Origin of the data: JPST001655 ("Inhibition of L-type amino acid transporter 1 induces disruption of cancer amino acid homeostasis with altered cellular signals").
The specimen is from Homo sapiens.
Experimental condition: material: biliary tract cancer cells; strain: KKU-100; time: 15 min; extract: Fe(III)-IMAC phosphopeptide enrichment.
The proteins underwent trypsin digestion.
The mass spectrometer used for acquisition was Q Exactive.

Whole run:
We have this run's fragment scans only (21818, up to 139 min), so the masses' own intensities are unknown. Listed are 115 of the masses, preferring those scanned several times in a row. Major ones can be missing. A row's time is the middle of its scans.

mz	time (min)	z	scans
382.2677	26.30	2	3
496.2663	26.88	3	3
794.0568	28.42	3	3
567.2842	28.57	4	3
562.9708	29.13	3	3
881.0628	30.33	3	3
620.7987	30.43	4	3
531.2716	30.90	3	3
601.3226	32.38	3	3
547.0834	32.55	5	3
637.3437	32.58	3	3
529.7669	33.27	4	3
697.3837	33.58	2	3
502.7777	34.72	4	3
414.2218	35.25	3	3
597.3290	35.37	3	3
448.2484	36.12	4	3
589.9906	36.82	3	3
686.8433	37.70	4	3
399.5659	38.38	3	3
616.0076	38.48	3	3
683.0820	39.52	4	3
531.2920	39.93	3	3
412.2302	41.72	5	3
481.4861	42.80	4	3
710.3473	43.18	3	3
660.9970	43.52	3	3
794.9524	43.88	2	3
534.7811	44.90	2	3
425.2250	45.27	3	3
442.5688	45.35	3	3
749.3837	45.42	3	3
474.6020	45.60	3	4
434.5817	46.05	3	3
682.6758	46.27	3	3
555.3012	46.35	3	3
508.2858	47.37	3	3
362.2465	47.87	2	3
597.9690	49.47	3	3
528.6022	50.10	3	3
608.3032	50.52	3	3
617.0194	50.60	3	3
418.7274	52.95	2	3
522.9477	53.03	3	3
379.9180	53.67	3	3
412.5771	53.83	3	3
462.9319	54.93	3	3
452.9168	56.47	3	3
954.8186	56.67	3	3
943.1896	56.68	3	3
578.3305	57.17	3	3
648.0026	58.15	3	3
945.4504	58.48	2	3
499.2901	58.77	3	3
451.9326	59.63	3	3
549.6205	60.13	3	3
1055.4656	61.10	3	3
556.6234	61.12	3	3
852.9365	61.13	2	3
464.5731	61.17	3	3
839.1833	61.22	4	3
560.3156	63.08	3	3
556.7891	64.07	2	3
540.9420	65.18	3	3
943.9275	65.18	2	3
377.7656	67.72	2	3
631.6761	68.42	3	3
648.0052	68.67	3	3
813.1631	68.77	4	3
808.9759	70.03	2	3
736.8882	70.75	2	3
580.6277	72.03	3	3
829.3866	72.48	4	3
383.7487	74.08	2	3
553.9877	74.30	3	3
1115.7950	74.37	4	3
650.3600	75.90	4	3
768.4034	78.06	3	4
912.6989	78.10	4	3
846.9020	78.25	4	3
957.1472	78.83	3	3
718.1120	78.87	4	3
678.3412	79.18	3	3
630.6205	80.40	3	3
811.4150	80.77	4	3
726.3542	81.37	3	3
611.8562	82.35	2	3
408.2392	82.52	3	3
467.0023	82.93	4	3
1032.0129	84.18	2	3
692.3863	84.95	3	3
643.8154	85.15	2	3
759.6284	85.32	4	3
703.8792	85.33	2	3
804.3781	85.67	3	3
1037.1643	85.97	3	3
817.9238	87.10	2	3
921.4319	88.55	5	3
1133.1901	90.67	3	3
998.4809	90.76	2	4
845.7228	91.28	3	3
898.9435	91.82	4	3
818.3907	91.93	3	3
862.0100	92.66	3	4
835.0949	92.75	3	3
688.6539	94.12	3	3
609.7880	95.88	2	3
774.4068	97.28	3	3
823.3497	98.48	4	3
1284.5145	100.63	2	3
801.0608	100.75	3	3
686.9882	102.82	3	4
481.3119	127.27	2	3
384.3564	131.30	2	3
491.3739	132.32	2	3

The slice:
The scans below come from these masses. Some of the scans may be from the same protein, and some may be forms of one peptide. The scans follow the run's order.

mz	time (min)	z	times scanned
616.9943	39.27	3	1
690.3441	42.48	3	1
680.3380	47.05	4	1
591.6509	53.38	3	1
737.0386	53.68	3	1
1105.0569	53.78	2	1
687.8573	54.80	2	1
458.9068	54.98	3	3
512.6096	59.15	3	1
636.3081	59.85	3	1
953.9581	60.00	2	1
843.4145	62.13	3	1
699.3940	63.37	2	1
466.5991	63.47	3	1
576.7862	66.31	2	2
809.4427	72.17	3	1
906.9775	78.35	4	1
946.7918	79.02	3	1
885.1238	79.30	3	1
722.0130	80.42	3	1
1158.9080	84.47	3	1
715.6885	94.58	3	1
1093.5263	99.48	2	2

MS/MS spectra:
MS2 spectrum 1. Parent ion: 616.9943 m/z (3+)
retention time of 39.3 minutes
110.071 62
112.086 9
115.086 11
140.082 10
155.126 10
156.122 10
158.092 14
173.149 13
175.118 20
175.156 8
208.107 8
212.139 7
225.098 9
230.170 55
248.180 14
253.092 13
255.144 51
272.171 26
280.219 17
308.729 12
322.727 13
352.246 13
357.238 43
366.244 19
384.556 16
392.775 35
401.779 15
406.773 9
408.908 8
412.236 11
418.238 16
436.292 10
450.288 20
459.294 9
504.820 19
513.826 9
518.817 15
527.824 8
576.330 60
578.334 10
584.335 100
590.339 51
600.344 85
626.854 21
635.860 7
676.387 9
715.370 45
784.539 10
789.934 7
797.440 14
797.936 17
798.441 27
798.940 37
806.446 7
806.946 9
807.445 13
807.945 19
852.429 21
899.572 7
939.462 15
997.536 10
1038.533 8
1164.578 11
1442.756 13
Explained peaks: 110.071: immonium H, 112.086: immonium R-NH3, 158.092: y(1)-NH3, 175.118: y(1), 225.098: internal SH, 230.170: cleaved tag, 253.092: internal HD, 255.144: y(2)-NH3, 272.171: y(2), 322.727: b(2)^2, 357.238: b(3)-H3PO4^2, 406.773: b(4)-H3PO4^2, 450.288: b(5)-H3PO4^2, 518.817: b(6)-H3PO4^2, 576.330: b(7)-H3PO4^2, 584.335: p-H3PO4^3, 600.344: y(5), 626.854: b(8)-H3PO4^2, 676.387: b(9)-H3PO4^2, 715.370: y(6), 852.429: y(7), 899.572: b(5)-H3PO4, 939.462: y(8), 997.536: b(5), 1038.533: y(9), 1164.578: y(11)-H3PO4
Best candidate: (+229.16)-K(+229.16)GS(+79.97)VSHDTVQPR (confidence 0.99)
Source protein: RalBP1-associated Eps domain-containing protein 1 (REPS1, Q96D71)

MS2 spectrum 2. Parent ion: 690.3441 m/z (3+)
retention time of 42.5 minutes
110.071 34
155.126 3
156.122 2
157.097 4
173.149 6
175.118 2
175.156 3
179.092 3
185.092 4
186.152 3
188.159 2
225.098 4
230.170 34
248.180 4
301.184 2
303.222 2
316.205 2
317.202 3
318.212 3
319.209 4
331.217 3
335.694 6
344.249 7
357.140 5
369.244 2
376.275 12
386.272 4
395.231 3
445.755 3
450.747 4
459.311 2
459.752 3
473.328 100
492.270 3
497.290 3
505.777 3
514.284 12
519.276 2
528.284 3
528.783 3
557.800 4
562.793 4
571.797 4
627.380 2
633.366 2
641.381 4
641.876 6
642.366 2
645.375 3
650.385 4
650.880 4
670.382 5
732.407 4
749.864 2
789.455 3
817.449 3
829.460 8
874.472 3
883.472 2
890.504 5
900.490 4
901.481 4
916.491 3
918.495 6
Explained peaks: 110.071: immonium H, 157.097: internal SP-CO, 185.092: internal SP, 225.098: internal HS, 230.170: cleaved tag, 335.694: b(4)-H3PO4^2, 357.140: internal PSGD, 376.275: y(1), 386.272: b(1), 459.752: b(6)-H3PO4^2, 473.328: y(2), 528.284: b(7)-H3PO4^2, 528.783: b(7)-H3PO4^2 isotope, 571.797: b(8)-H3PO4^2, 645.375: y(4), 670.382: b(4)-H3PO4, 732.407: y(5), 749.864: b(12)-H3PO4^2, 817.449: b(5)-H3PO4, 829.460: y(6), 916.491: y(7), 918.495: b(6)-H3PO4
Best candidate: (+229.16)-RS(+79.97)QSFTHSPSGDPK(+229.16) (confidence 0.70); else (+229.16)-RSQS(+79.97)FTHSPSGDPK(+229.16) (confidence 0.25)
The peaks do not settle the modification site.
Source protein: Centrosomal protein of 170 kDa protein B (CEP170B, Q9Y4F5)

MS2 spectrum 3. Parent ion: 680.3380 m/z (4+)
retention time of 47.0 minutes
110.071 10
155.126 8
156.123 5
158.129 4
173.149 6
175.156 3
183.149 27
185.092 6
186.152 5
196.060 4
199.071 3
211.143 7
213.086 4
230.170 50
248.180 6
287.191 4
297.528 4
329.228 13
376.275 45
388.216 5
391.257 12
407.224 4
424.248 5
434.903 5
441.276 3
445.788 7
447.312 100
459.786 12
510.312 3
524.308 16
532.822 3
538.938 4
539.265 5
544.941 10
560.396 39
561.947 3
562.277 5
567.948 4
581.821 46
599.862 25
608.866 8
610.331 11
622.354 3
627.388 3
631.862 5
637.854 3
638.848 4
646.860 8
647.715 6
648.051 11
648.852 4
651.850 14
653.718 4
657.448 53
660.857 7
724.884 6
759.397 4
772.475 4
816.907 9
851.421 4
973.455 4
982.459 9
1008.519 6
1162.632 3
Explained peaks: 110.071: immonium H, 183.149: internal PL-CO, 185.092: internal DP-CO, 211.143: internal PL, 213.086: internal DP, 230.170: cleaved tag, 287.191: b(1), 329.228: y(4)^2, 376.275: y(1), 388.216: b(6)^3, 391.257: b(3)^2, 407.224: b(7)^3, 424.248: b(2), 447.312: y(2), 459.786: b(4)^2, 524.308: b(5)^2, 560.396: y(3), 581.821: b(6)^2, 610.331: b(7)^2, 651.850: b(8)-H2O^2, 657.448: y(4), 660.857: b(8)^2, 724.884: b(9)^2, 759.397: b(10)-H3PO4^2, 772.475: y(5), 816.907: b(11)-H3PO4^2, 982.459: b(14)-H3PO4^2, 1162.632: b(6)
Best candidate: (+229.16)-GHK(+229.16)HEDGTQS(+79.97)DSEDPLAK(+229.16) (confidence 0.80); else (+229.16)-GHK(+229.16)HEDGT(+79.97)QSDSEDPLAK(+229.16) (confidence 0.15)
The peaks do not settle the modification site.
Source protein: Centrosomal protein of 170 kDa protein B (CEP170B, Q9Y4F5)

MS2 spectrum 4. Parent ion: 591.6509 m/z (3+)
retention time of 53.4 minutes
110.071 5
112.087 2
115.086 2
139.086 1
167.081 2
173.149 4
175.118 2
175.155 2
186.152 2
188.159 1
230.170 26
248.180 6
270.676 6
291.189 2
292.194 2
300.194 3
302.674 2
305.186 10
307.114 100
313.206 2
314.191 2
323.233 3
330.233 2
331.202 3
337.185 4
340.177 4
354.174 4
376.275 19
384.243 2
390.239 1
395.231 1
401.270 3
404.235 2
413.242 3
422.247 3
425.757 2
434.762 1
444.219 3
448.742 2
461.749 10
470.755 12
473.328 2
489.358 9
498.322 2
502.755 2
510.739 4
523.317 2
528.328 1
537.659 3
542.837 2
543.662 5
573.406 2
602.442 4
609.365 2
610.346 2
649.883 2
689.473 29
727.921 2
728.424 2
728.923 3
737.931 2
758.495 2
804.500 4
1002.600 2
Explained peaks: 112.087: immonium R-NH3, 230.170: cleaved tag, 302.674: b(3)^2, 337.185: b(4)-H3PO4^2, 376.275: y(1), 384.243: b(2)-CH4SO, 489.358: y(2), 602.442: y(3), 649.883: y(10)-H3PO4^2, 689.473: y(4), 804.500: y(5), 1002.600: y(7)
Best candidate: (+229.16)-M(+15.99)ARS(+79.97)PTN(+0.98)SLLK(+229.16) (confidence 0.70)
Source protein: Protein Tob2 (TOB2, Q14106), if the peptide is right

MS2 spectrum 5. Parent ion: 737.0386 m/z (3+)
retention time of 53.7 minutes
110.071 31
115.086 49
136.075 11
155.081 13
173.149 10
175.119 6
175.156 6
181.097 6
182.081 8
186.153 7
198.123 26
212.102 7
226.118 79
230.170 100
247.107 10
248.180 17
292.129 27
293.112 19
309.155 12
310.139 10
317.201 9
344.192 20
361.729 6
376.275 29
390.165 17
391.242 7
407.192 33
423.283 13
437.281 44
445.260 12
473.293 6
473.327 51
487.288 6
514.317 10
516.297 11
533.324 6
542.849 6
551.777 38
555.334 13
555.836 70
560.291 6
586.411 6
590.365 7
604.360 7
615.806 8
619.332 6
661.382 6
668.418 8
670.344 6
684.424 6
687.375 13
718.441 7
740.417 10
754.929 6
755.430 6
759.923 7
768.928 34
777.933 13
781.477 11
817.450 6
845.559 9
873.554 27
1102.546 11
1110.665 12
Explained peaks: 136.075: immonium Y, 182.081: y(1), 212.102: internal PGG, 226.118: internal GPA, 230.170: cleaved tag, 292.129: y(2)-H2O, 293.112: y(2)-NH3, 310.139: y(2), 317.201: b(1), 390.165: y(3)-NH3, 407.192: y(3), 437.281: b(4)^2, 445.260: b(2), 514.317: b(6)^2, 516.297: b(3), 555.836: b(7)-H3PO4^2, 604.360: b(8)-H3PO4^2, 661.382: b(10)-H3PO4^2, 740.417: b(12)-H3PO4^2, 768.928: b(13)-H3PO4^2, 817.450: b(14)-H3PO4^2, 845.559: a(4), 873.554: b(4), 1110.665: b(7)-H3PO4
Best candidate: (+229.16)-SQAK(+229.16)PGT(+79.97)PGGTGGPAPQY (confidence 0.99)
Source protein: Ephrin type-B receptor 4 (EPHB4, P54760)

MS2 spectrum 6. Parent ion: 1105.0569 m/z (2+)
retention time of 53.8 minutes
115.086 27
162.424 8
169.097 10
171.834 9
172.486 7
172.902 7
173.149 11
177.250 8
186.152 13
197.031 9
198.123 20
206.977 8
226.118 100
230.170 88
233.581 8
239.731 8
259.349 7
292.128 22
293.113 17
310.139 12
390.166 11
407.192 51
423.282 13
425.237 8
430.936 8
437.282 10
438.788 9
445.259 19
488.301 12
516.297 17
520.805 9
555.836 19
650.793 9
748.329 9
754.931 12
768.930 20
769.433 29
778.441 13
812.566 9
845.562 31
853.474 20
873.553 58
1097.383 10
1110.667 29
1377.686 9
The same neutral mass as scan 5, in a different charge state and at about the same time. Shared peaks include that scan's b(2), b(3), b(4), y(2) and y(3).
Explained peaks: 226.118: internal GPA, 230.170: cleaved tag, 292.128: y(2)-H2O, 293.113: y(2)-NH3, 310.139: y(2), 390.166: y(3)-NH3, 407.192: y(3), 445.259: b(2), 488.301: a(3), 516.297: b(3), 768.930: b(13)-H3PO4^2, 769.433: b(13)-H3PO4^2 isotope, 845.562: a(4), 873.553: b(4), 1110.667: b(7)-H3PO4
Best candidate: (+229.16)-SQAK(+229.16)PGT(+79.97)PGGTGGPAPQY (confidence 0.90)
Source protein: Ephrin type-B receptor 4 (EPHB4, P54760)

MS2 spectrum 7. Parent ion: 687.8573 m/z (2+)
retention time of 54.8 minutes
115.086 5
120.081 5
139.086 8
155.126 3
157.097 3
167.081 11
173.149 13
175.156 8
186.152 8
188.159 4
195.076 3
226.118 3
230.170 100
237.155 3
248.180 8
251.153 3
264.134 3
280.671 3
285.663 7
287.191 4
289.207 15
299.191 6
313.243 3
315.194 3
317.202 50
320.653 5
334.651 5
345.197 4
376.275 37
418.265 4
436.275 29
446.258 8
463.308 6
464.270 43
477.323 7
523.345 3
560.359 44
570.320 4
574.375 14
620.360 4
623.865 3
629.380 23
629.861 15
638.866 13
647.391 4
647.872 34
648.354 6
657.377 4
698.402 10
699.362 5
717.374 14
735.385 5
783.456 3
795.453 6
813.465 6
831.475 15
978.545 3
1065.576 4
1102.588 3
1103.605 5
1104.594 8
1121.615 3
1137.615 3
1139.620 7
Explained peaks: 120.081: immonium F, 230.170: cleaved tag, 289.207: a(1), 315.194: y(4)-H3PO4^2, 317.202: b(1), 376.275: y(1), 436.275: a(2), 446.258: b(2)-H2O, 463.308: y(2), 464.270: b(2), 560.359: y(3), 620.360: a(4), 629.380: y(4)-H3PO4, 638.866: p-H3PO4^2, 648.354: b(4), 717.374: b(5)-H3PO4, 813.465: y(6)-H3PO4
Best candidate: (+229.16)-SFPSS(+79.97)PSK(+229.16) (confidence 0.98)
Source protein: Histone-lysine N-methyltransferase EHMT2 (EHMT2, Q96KQ7)

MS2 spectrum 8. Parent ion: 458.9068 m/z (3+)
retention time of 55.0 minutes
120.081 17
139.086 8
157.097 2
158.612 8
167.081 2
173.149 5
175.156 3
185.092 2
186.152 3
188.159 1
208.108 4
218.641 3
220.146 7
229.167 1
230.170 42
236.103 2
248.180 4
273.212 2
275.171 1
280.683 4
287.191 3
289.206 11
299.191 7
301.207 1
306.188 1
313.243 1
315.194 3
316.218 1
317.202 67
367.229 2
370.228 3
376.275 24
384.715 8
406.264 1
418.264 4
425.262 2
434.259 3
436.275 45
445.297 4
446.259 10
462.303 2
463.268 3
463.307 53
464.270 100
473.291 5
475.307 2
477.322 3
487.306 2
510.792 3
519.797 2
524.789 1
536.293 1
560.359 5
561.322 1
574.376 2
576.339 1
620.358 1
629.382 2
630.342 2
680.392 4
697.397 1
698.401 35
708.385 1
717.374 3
Same neutral mass as scan 7, at another charge and at about the same time. Recurring here: that scan's b(1), b(2), y(1), y(2) and y(3).
Explained peaks: 120.081: immonium F, 157.097: internal PS-CO, 167.081: internal PS-H2O, 185.092: internal PS, 230.170: cleaved tag, 280.683: y(3)^2, 289.206: a(1), 315.194: y(4)-H3PO4^2, 317.202: b(1), 376.275: y(1), 436.275: a(2), 445.297: y(2)-H2O, 446.259: b(2)-H2O, 463.307: y(2), 464.270: b(2), 560.359: y(3), 561.322: b(3), 629.382: y(4)-H3PO4, 630.342: b(4)-H2O, 717.374: b(5)-H3PO4
Best candidate: (+229.16)-SFPSS(+79.97)PSK(+229.16) (confidence 0.90); else (+229.16)-SFPS(+79.97)SPSK(+229.16) (confidence 0.05)
The peaks do not settle the modification site.
Source protein: Histone-lysine N-methyltransferase EHMT2 (EHMT2, Q96KQ7)

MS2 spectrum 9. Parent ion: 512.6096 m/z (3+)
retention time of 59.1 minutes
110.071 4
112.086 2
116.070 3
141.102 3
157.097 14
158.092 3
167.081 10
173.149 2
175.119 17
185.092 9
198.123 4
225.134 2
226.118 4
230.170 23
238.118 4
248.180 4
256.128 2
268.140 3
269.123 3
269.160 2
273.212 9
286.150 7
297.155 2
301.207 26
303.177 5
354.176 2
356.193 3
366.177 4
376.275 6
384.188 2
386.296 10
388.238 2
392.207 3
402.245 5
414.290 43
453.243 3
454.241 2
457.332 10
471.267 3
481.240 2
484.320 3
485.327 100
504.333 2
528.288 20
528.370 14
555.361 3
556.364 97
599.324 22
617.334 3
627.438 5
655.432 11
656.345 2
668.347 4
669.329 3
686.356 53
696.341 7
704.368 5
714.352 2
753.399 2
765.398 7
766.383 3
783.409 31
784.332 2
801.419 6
Explained peaks: 112.086: immonium R-NH3, 157.097: internal PS-CO, 158.092: y(1)-NH3, 167.081: internal PS-H2O, 175.119: y(1), 185.092: internal PS, 230.170: cleaved tag, 238.118: internal PSA-H2O, 256.128: internal PSA, 273.212: a(1), 286.150: y(2)-NH3, 301.207: b(1), 303.177: y(2), 386.296: a(2), 392.207: y(8)-H3PO4^2, 402.245: y(3), 414.290: b(2), 457.332: a(3), 471.267: y(4)-H3PO4, 485.327: b(3), 528.288: y(5)-H3PO4, 528.370: a(4), 556.364: b(4), 599.324: y(6)-H3PO4, 627.438: a(5), 655.432: b(5), 686.356: y(7)-H3PO4, 783.409: y(8)-H3PO4, 784.332: y(7)
Best candidate: (+229.16)-ALAAVPSAGS(+79.97)VQR (confidence 0.98)
Source protein: Protein scribble homolog (SCRIB, Q14160)

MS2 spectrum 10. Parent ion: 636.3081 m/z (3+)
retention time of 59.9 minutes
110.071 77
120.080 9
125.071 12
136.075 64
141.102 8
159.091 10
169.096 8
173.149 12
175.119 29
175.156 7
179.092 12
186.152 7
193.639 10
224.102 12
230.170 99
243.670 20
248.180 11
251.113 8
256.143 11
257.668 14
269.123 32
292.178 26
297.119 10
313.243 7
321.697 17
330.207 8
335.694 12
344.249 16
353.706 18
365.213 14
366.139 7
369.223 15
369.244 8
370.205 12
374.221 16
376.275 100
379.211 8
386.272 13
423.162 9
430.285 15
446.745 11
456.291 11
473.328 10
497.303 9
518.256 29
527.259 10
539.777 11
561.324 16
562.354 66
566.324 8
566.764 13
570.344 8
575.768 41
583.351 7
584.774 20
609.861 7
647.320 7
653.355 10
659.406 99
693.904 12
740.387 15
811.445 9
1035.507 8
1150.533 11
Explained peaks: 136.075: immonium Y, 159.091: immonium W, 193.639: b(1)^2, 230.170: cleaved tag, 257.668: b(2)^2, 292.178: b(3)-H3PO4^2, 321.697: y(3)-NH3^2, 330.207: y(3)^2, 335.694: b(4)-H3PO4^2, 376.275: y(1), 379.211: b(5)-H3PO4^2, 386.272: b(1), 497.303: b(2)-NH3, 518.256: b(7)-H3PO4^2, 562.354: y(2), 575.768: b(8)-H3PO4^2, 583.351: b(3)-H3PO4, 659.406: y(3), 1035.507: b(7)-H3PO4, 1150.533: b(8)-H3PO4
Best candidate: (+229.16)-RQS(+79.97)SSYDDPWK(+229.16) (confidence 0.95); else (+229.16)-RQSS(+79.97)SYDDPWK(+229.16) (confidence 0.05)
The peaks do not settle the modification site.
Source protein: RalBP1-associated Eps domain-containing protein 1 (REPS1, Q96D71)

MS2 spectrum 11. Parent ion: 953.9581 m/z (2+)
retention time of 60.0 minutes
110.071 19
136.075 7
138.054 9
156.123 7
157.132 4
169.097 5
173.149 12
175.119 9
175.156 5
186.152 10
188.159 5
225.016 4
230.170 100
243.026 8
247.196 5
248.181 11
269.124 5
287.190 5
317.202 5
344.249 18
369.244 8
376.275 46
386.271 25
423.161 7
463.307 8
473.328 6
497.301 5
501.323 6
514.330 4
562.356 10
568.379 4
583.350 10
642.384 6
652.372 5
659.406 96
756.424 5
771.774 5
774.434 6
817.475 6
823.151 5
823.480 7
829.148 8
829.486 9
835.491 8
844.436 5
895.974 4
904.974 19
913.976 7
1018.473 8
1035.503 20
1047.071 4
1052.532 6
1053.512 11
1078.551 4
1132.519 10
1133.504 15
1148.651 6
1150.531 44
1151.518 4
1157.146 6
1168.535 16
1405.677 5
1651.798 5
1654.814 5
Explained peaks: 136.075: immonium Y, 230.170: cleaved tag, 376.275: y(1), 386.271: b(1), 497.301: b(2)-NH3, 514.330: b(2), 562.356: y(2), 583.350: b(3)-H3PO4, 642.384: y(3)-NH3, 659.406: y(3), 756.424: y(4)-H2O, 774.434: y(4), 904.974: p-H3PO4^2, 1035.503: b(7)-H3PO4, 1052.532: y(6), 1150.531: b(8)-H3PO4
Best candidate: (+229.16)-RQS(+79.97)SSYDDPWK(+229.16) (confidence 0.45); else (+229.16)-RQSSS(+79.97)YDDPWK(+229.16) (confidence 0.30); else (+229.16)-RQSS(+79.97)SYDDPWK(+229.16) (confidence 0.25)
The peaks do not settle the modification site.
Source protein: RalBP1-associated Eps domain-containing protein 1 (REPS1, Q96D71)

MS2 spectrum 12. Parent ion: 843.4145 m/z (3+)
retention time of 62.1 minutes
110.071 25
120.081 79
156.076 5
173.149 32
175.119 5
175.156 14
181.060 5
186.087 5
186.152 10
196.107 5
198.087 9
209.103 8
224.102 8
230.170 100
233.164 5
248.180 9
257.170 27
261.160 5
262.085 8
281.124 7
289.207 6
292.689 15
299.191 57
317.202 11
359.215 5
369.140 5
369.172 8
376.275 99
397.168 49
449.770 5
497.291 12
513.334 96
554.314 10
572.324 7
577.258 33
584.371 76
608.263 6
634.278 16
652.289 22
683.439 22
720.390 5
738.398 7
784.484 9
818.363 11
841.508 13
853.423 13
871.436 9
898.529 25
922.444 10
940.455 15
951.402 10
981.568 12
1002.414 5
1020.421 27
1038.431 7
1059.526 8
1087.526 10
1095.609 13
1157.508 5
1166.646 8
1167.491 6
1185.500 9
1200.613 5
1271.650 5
Explained peaks: 110.071: immonium H, 120.081: immonium F, 186.087: internal AN, 209.103: internal AH, 230.170: cleaved tag, 233.164: internal FL-CO, 257.170: y(2)^2, 261.160: internal FL, 262.085: internal NM(+15.99), 289.207: a(1), 292.689: y(3)^2, 317.202: b(1), 376.275: y(1), 449.770: y(7)^2, 497.291: b(3)-H2O, 513.334: y(2), 554.314: b(4)-H2O, 572.324: b(4), 584.371: y(3), 683.439: y(4), 738.398: b(6)-H2O, 784.484: y(5), 841.508: y(6), 853.423: b(7)-H2O, 871.436: b(7), 898.529: y(7), 940.455: b(8)-H3PO4, 981.568: y(8)-CH4SO, 1020.421: b(8)-H2O, 1038.431: b(8), 1087.526: b(9)-H3PO4, 1095.609: y(9)-CH4SO, 1157.508: a(9), 1166.646: y(10)-CH4SO, 1167.491: b(9)-H2O, 1185.500: b(9), 1200.613: b(10)-H3PO4, 1271.650: b(11)-H3PO4
Best candidate: (+229.16)-SPTGPSN(+0.98)S(+79.97)FLANM(+15.99)GGTVAHK(+229.16) (confidence 0.90)
Source protein: Splicing factor 45 (RBM17, Q96I25)

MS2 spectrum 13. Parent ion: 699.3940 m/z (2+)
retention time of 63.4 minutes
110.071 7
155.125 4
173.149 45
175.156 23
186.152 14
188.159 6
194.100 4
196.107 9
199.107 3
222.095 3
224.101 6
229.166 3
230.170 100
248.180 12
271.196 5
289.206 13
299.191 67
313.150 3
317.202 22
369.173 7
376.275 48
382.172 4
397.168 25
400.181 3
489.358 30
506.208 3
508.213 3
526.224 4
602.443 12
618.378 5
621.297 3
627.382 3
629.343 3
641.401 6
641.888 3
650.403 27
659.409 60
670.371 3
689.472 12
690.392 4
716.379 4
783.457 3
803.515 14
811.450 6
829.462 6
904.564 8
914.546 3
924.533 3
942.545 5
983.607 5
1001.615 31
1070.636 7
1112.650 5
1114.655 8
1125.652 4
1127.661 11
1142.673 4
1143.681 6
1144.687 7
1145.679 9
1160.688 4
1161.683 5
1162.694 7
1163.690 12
Explained peaks: 230.170: cleaved tag, 313.150: internal PTN, 369.173: a(1), 376.275: y(1), 397.168: b(1), 400.181: internal PTNS, 489.358: y(2), 602.443: y(3), 650.403: p-H3PO4^2, 689.472: y(4), 690.392: p-H2O^2, 803.515: y(5), 811.450: b(6)-H3PO4, 904.564: y(6), 924.533: b(7)-H3PO4, 983.607: y(7)-H2O, 1001.615: y(7)
Best candidate: (+229.16)-S(+79.97)PTNSLLK(+229.16) (confidence 0.99)
Source protein: Protein Tob2 (TOB2, Q14106)

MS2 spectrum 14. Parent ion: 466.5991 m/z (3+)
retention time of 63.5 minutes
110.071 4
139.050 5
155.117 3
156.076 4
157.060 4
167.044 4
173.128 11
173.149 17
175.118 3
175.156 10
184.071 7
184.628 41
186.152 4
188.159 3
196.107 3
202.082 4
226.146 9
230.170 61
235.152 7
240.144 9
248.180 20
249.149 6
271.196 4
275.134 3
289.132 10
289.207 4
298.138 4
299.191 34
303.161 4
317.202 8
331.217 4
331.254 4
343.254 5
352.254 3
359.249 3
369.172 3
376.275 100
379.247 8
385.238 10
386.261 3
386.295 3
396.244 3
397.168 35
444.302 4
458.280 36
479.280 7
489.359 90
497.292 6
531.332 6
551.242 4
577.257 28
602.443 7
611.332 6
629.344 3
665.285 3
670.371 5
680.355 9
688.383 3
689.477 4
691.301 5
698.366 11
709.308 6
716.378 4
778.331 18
Same neutral mass as scan 13, at another charge and at about the same time. The peaks in common include scan 13's b(1), y(1), y(2), y(3) and y(4).
Explained peaks: 184.071: internal NS-H2O, 202.082: internal NS, 230.170: cleaved tag, 359.249: y(1)-NH3, 369.172: a(1), 376.275: y(1), 396.244: b(2)-H3PO4, 397.168: b(1), 489.359: y(2), 497.292: b(3)-H3PO4, 577.257: b(3)-H2O, 602.443: y(3), 611.332: b(4)-H3PO4, 689.477: y(4), 691.301: b(4)-H2O, 698.366: b(5)-H3PO4, 709.308: b(4), 778.331: b(5)-H2O
Best candidate: (+229.16)-S(+79.97)PTNSLLK(+229.16) (confidence 0.99)
Source protein: Protein Tob2 (TOB2, Q14106)

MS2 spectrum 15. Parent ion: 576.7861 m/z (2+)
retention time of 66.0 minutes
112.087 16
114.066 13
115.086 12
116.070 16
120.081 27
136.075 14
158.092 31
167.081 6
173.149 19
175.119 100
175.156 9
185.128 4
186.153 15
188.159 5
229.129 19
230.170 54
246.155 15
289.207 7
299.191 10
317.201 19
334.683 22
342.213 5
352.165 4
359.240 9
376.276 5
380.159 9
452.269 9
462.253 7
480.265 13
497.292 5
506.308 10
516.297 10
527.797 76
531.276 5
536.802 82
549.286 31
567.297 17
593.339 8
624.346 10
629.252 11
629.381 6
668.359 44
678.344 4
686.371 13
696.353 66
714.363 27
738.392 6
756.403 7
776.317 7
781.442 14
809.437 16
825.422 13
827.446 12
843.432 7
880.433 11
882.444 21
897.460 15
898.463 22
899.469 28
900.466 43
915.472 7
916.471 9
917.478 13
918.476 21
Explained peaks: 112.087: immonium R-NH3, 120.081: immonium F, 136.075: immonium Y, 158.092: y(1)-NH3, 175.119: y(1), 229.129: y(2)-NH3, 230.170: cleaved tag, 246.155: y(2), 342.213: y(3)-NH3, 359.240: y(3), 462.253: b(2)-H3PO4, 506.308: y(4), 527.797: p-H3PO4^2, 549.286: b(3)-H3PO4, 593.339: y(5), 629.252: b(3)-H2O, 696.353: b(4)-H3PO4, 738.392: y(6)-H2O, 756.403: y(6), 776.317: b(4)-H2O, 809.437: b(5)-H3PO4
Best candidate: (+229.16)-S(+79.97)YSFIAR (confidence 0.65); else (+229.16)-SYS(+79.97)FIAR (confidence 0.30)
The peaks do not settle the modification site.
Source protein: Calcium homeostasis endoplasmic reticulum protein (CHERP, Q8IWX8)

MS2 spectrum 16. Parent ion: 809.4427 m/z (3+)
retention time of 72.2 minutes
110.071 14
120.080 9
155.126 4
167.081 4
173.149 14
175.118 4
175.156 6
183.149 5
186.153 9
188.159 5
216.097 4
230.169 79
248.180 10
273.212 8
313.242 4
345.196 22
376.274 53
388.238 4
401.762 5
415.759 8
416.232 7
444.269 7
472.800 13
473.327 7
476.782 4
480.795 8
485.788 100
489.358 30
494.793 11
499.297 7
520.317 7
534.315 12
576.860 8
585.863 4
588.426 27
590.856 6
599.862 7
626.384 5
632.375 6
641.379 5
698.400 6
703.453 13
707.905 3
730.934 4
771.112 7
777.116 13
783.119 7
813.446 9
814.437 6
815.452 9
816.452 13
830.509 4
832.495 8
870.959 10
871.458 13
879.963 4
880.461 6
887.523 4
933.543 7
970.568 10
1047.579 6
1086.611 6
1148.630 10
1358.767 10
Explained peaks: 216.097: internal TN, 230.169: cleaved tag, 345.196: b(1), 376.274: y(1), 388.238: a(2), 415.759: b(4)^2, 416.232: b(2), 444.269: b(5)^2, 485.788: b(6)-H3PO4^2, 489.358: y(2), 534.315: b(7)-H3PO4^2, 588.426: y(3), 590.856: b(8)-H3PO4^2, 641.379: b(9)-H3PO4^2, 698.400: b(10)-H3PO4^2, 703.453: y(4), 813.446: b(12)-H3PO4^2, 830.509: b(4), 832.495: y(5), 870.959: b(13)-H3PO4^2, 871.458: b(13)-H3PO4^2 isotope, 887.523: b(5), 933.543: y(6), 970.568: b(6)-H3PO4, 1047.579: y(7), 1148.630: y(8), 1358.767: y(10)
Best candidate: (+229.16)-DAGK(+229.16)GT(+79.97)PLTNTEDVLK(+229.16) (confidence 0.99)
Source protein: DNA-directed RNA polymerase III subunit RPC7 (POLR3G, O15318)

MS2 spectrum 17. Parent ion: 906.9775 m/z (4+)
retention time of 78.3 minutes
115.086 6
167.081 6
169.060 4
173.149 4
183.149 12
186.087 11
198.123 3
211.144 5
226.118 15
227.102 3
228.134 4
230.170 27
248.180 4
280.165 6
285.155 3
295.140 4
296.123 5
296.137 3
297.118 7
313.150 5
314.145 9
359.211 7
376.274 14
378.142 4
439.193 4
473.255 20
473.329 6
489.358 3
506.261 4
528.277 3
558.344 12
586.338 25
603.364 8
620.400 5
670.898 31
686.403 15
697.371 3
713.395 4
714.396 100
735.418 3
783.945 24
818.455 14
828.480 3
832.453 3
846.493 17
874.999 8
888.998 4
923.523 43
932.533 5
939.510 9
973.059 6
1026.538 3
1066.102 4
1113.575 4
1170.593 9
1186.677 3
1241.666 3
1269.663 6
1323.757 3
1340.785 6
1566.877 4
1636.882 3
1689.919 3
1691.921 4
Explained peaks: 183.149: internal PI-CO, 186.087: internal QG, 198.123: internal QP-CO, 211.144: internal PI, 226.118: internal QP, 227.102: internal PE, 228.134: internal NL, 230.170: cleaved tag, 285.155: internal GVQ, 295.140: internal PQS-H2O, 313.150: internal PQS, 314.145: internal QGQ, 359.211: b(1), 376.274: y(1), 378.142: internal PIS(+79.97), 473.255: b(2), 489.358: y(2), 558.344: a(3), 586.338: b(3), 620.400: y(3), 670.898: y(9)^2, 686.403: a(4), 697.371: b(4)-NH3, 714.396: b(4), 735.418: y(10)^2, 783.945: y(11)^2, 818.455: y(12)-H3PO4^2, 828.480: y(5)-H2O, 846.493: y(5), 874.999: y(13)-H3PO4^2, 923.523: y(14)-H3PO4^2, 939.510: b(6), 973.059: y(15)-H3PO4^2, 1026.538: b(7), 1113.575: b(8), 1170.593: b(9), 1241.666: a(10), 1269.663: b(10), 1323.757: y(9)-NH3, 1340.785: y(9), 1566.877: y(11)
Best candidate: (+229.16)-ENLQPQSSGVQGQVPIS(+79.97)PEPLQRPEMLK(+229.16) (confidence 0.99)
Source protein: CUE domain-containing protein 2 (CUEDC2, Q9H467)

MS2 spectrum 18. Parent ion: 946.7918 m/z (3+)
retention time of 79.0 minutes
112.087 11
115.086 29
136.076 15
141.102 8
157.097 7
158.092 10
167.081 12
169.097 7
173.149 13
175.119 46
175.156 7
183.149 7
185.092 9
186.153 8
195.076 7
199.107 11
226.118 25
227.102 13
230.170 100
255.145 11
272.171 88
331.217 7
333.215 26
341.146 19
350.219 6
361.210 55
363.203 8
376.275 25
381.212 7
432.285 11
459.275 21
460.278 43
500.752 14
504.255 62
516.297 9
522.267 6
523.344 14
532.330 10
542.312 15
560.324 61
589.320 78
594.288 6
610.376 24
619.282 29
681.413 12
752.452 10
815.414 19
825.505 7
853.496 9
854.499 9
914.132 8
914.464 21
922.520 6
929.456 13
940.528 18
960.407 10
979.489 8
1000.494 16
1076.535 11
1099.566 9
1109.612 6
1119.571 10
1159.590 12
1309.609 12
Explained peaks: 112.087: immonium R-NH3, 136.076: immonium Y, 158.092: y(1)-NH3, 175.119: y(1), 199.107: internal TP, 227.102: internal EP, 230.170: cleaved tag, 255.145: y(2)-NH3, 272.171: y(2), 333.215: a(1), 341.146: internal PEN, 361.210: b(1), 432.285: a(2), 460.278: b(2), 504.255: y(4)-H3PO4, 589.320: b(3), 619.282: y(5)-H3PO4, 815.414: b(5), 914.132: p-H3PO4^3, 914.464: p-H3PO4^3 isotope, 929.456: b(6), 960.407: y(8)-H3PO4, 1000.494: b(7), 1076.535: y(19)-H3PO4^2, 1099.566: b(8)
Best candidate: (+229.16)-MVEPENAVTITPLRPEDDYS(+79.97)PR (confidence 0.99)
Source protein: Protein scribble homolog (SCRIB, Q14160)

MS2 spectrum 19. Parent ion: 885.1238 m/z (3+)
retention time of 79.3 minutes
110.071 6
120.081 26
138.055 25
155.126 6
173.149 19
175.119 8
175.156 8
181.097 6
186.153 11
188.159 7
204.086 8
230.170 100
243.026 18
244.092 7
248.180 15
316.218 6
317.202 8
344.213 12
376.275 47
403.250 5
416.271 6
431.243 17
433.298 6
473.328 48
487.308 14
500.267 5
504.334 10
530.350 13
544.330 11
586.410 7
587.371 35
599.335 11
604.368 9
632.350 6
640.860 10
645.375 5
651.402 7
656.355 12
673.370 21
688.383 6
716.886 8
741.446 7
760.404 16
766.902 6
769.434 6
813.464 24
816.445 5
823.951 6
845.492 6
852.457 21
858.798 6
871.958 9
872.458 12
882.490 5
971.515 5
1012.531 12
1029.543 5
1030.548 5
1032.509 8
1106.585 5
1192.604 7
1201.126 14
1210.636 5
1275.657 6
Explained peaks: 230.170: cleaved tag, 316.218: a(1), 344.213: b(1), 376.275: y(1), 403.250: a(2), 416.271: y(2)-NH3, 431.243: b(2), 433.298: y(2), 530.350: y(3), 544.330: b(3), 587.371: y(4), 640.860: y(10)-H3PO4^2, 645.375: a(4), 673.370: b(4), 760.404: b(5), 813.464: y(6), 852.457: p-H3PO4^3, 871.958: b(14)-H3PO4^2, 872.458: b(14)-H3PO4^2 isotope, 882.490: y(7)-H3PO4, 1029.543: b(8)-H2O, 1030.548: b(8)-H2O isotope, 1106.585: y(19)-H3PO4^2, 1275.657: b(10)
Best candidate: (+229.16)-NSLESISSIDRELS(+79.97)PEGPGK(+229.16) (confidence 0.98)
Source protein: Protein scribble homolog (SCRIB, Q14160)

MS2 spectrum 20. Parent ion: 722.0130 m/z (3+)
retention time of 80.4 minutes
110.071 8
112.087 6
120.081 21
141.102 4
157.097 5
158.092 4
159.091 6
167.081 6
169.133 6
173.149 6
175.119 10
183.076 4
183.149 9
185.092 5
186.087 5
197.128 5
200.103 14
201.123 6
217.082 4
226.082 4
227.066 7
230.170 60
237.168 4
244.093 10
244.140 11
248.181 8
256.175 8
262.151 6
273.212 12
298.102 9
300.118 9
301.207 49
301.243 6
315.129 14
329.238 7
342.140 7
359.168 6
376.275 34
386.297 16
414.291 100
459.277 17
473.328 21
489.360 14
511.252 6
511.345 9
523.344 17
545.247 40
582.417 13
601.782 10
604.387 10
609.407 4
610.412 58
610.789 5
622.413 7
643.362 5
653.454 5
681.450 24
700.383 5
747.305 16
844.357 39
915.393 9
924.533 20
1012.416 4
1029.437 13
Explained peaks: 112.087: immonium R-NH3, 157.097: internal PS-CO, 158.092: y(1)-NH3, 159.091: immonium W, 167.081: internal PS-H2O, 169.133: internal PV-CO, 175.119: y(1), 185.092: internal PS, 186.087: internal NA, 197.128: internal PV, 200.103: internal AQ, 230.170: cleaved tag, 244.093: internal QD, 244.140: y(2)-H3PO4, 273.212: a(1), 300.118: internal PSD, 301.207: b(1), 315.129: internal AQD, 359.168: y(3)-H3PO4, 386.297: a(2), 414.291: b(2), 511.252: internal PVAQD, 511.345: b(3), 545.247: y(4)-H3PO4, 582.417: a(4), 610.412: b(4), 653.454: a(5), 681.450: b(5), 747.305: y(6)-H3PO4, 844.357: y(7)-H3PO4, 915.393: y(8)-H3PO4, 924.533: b(7), 1029.437: y(9)-H3PO4
Best candidate: (+229.16)-AIPVAQDLNAPSDWDS(+79.97)R (confidence 0.98)
Source protein: Osteopontin (SPP1, P10451)

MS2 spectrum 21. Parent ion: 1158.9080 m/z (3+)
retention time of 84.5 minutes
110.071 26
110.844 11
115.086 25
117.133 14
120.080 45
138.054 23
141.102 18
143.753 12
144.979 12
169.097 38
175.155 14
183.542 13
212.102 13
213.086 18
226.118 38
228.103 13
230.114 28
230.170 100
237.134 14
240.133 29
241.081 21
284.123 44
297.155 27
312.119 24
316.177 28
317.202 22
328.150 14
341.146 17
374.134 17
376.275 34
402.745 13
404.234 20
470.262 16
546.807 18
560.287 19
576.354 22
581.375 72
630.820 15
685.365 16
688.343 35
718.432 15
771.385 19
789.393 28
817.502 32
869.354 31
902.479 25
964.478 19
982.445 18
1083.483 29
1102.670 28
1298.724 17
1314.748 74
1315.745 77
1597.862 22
Explained peaks: 110.071: immonium H, 120.080: immonium F, 230.170: cleaved tag, 240.133: internal APA, 284.123: internal PAD, 317.202: b(1), 404.234: b(2), 560.287: b(4)-H3PO4, 581.375: y(5), 688.343: b(5)-H3PO4, 718.432: y(6), 789.393: b(6)-H3PO4, 817.502: y(7), 869.354: b(6)-H2O, 902.479: b(7)-H3PO4, 982.445: b(7)-H2O, 1083.483: b(8)-H2O, 1102.670: y(10), 1314.748: y(12), 1315.745: y(12) isotope, 1597.862: y(15)
Best candidate: (+229.16)-SSSS(+79.97)QTLTQFDSNIAPADPDTAIVHPVPIR selected as M+1 (confidence 0.45); else (+229.16)-SSS(+79.97)SQTLTQFDSNIAPADPDTAIVHPVPIR selected as M+1 (confidence 0.30); else (+229.16)-SSS(+79.97)SQTLTQFDSN(+0.98)IAPADPDTAIVHPVPIR (confidence 0.05)
Source protein: RalBP1-associated Eps domain-containing protein 1 (REPS1, Q96D71)

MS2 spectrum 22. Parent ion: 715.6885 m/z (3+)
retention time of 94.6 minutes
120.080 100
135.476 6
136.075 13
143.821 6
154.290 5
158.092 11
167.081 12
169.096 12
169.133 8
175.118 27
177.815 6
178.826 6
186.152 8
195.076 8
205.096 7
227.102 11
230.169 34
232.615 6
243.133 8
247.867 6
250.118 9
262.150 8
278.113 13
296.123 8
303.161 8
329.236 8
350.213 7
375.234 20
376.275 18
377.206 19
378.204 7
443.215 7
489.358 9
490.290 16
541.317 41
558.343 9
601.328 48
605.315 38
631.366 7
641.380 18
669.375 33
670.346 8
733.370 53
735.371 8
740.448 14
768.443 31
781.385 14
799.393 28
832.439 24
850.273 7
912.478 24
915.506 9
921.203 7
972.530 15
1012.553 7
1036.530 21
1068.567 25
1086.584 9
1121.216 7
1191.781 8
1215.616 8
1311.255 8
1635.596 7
Explained peaks: 120.080: immonium F, 158.092: y(1)-NH3, 175.118: y(1), 205.096: internal FG, 227.102: internal PE, 230.169: cleaved tag, 243.133: internal LE, 262.150: y(2), 375.234: y(3), 377.206: b(1), 490.290: b(2), 541.317: b(3)-CH4SO, 601.328: y(5), 605.315: b(3), 669.375: b(4)-CH4SO, 670.346: y(6)-H3PO4, 733.370: b(4), 768.443: b(5)-CH4SO, 799.393: y(7)-H3PO4, 832.439: b(5), 912.478: y(8)-H3PO4, 915.506: b(6)-CH4SO, 972.530: b(7)-CH4SO, 1036.530: b(7), 1068.567: y(10)-H3PO4
Best candidate: (+229.16)-M(+15.99)IDQVFGVLES(+79.97)PELSR (confidence 0.99)
Source protein: Centrosomal protein of 170 kDa protein B (CEP170B, Q9Y4F5)

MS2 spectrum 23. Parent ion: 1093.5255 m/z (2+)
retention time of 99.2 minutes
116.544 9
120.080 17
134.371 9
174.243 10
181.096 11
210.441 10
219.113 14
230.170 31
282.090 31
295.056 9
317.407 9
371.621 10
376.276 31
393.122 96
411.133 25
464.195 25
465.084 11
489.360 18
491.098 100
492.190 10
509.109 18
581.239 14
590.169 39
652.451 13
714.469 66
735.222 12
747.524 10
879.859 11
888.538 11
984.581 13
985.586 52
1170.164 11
Explained peaks: 230.170: cleaved tag, 376.276: y(1), 888.538: y(6), 985.586: y(7)
Best candidate: (+229.16)-VES(+79.97)NSS(+79.97)AHPWGLVGK(+229.16) (confidence 0.15); else (+229.16)-VES(+79.97)NS(+79.97)SAHPWGLVGK(+229.16) (confidence 0.15); else (+229.16)-VESNS(+79.97)S(+79.97)AHPWGLVGK(+229.16) (confidence 0.10)
The peaks do not settle the modification site.
Source protein: Sodium/potassium/calcium exchanger 1 (SLC24A1, O60721), if the peptide is right

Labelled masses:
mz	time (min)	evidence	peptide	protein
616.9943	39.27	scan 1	(+229.16)-K(+229.16)GS(+79.97)VSHDTVQPR	REPS1
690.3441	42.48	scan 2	(+229.16)-RS(+79.97)QSFTHSPSGDPK(+229.16) (site uncertain)	CEP170B
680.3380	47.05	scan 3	(+229.16)-GHK(+229.16)HEDGTQS(+79.97)DSEDPLAK(+229.16) (site uncertain)	CEP170B
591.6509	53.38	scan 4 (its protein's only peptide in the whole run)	(+229.16)-M(+15.99)ARS(+79.97)PTN(+0.98)SLLK(+229.16) (uncertain)	TOB2, if the peptide is right (rests on one peptide)
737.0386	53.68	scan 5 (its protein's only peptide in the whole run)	(+229.16)-SQAK(+229.16)PGT(+79.97)PGGTGGPAPQY	EPHB4 (rests on one peptide)
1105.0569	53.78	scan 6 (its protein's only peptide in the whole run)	(+229.16)-SQAK(+229.16)PGT(+79.97)PGGTGGPAPQY	EPHB4 (rests on one peptide)
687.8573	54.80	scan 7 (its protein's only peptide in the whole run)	(+229.16)-SFPSS(+79.97)PSK(+229.16)	EHMT2 (rests on one peptide)
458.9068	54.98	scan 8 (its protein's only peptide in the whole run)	(+229.16)-SFPSS(+79.97)PSK(+229.16) (site uncertain)	EHMT2 (rests on one peptide)
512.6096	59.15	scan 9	(+229.16)-ALAAVPSAGS(+79.97)VQR	SCRIB
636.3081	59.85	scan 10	(+229.16)-RQS(+79.97)SSYDDPWK(+229.16) (site uncertain)	REPS1
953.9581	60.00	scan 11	(+229.16)-RQS(+79.97)SSYDDPWK(+229.16) (site uncertain)	REPS1
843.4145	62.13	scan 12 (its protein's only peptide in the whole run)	(+229.16)-SPTGPSN(+0.98)S(+79.97)FLANM(+15.99)GGTVAHK(+229.16)	RBM17 (rests on one peptide)
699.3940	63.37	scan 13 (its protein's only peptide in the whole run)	(+229.16)-S(+79.97)PTNSLLK(+229.16)	TOB2 (rests on one peptide)
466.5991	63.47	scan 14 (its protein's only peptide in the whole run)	(+229.16)-S(+79.97)PTNSLLK(+229.16)	TOB2 (rests on one peptide)
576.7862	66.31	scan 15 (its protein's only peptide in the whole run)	(+229.16)-S(+79.97)YSFIAR (site uncertain)	CHERP (rests on one peptide)
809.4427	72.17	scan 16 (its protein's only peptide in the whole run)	(+229.16)-DAGK(+229.16)GT(+79.97)PLTNTEDVLK(+229.16)	POLR3G (rests on one peptide)
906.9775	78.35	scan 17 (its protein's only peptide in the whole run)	(+229.16)-ENLQPQSSGVQGQVPIS(+79.97)PEPLQRPEMLK(+229.16)	CUEDC2 (rests on one peptide)
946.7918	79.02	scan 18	(+229.16)-MVEPENAVTITPLRPEDDYS(+79.97)PR	SCRIB
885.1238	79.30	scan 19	(+229.16)-NSLESISSIDRELS(+79.97)PEGPGK(+229.16)	SCRIB
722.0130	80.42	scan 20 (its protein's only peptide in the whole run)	(+229.16)-AIPVAQDLNAPSDWDS(+79.97)R	SPP1 (rests on one peptide)
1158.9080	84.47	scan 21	(+229.16)-SSSS(+79.97)QTLTQFDSNIAPADPDTAIVHPVPIR selected as M+1 (modification uncertain)	REPS1
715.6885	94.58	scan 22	(+229.16)-M(+15.99)IDQVFGVLES(+79.97)PELSR	CEP170B
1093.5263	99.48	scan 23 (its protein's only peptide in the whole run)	(+229.16)-VES(+79.97)NSS(+79.97)AHPWGLVGK(+229.16) (only a guess)	SLC24A1, if the peptide is right (rests on one peptide)

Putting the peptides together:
- Scans 1, 10, 11 and 21: 3 peptides of RalBP1-associated Eps domain-containing protein 1 (REPS1, Q96D71). These scans cover residues 141-152, 270-280 and 428-457 of its 796 residues.
- Scans 2, 3 and 22: 3 peptides of Centrosomal protein of 170 kDa protein B (CEP170B, Q9Y4F5). These scans cover residues 351-368, 418-431 and 587-602 of its 1589 residues.
- Scans 9, 18 and 19: 3 peptides of Protein scribble homolog (SCRIB, Q14160). These scans cover residues 816-837, 1219-1238 and 1270-1282 of its 1655 residues.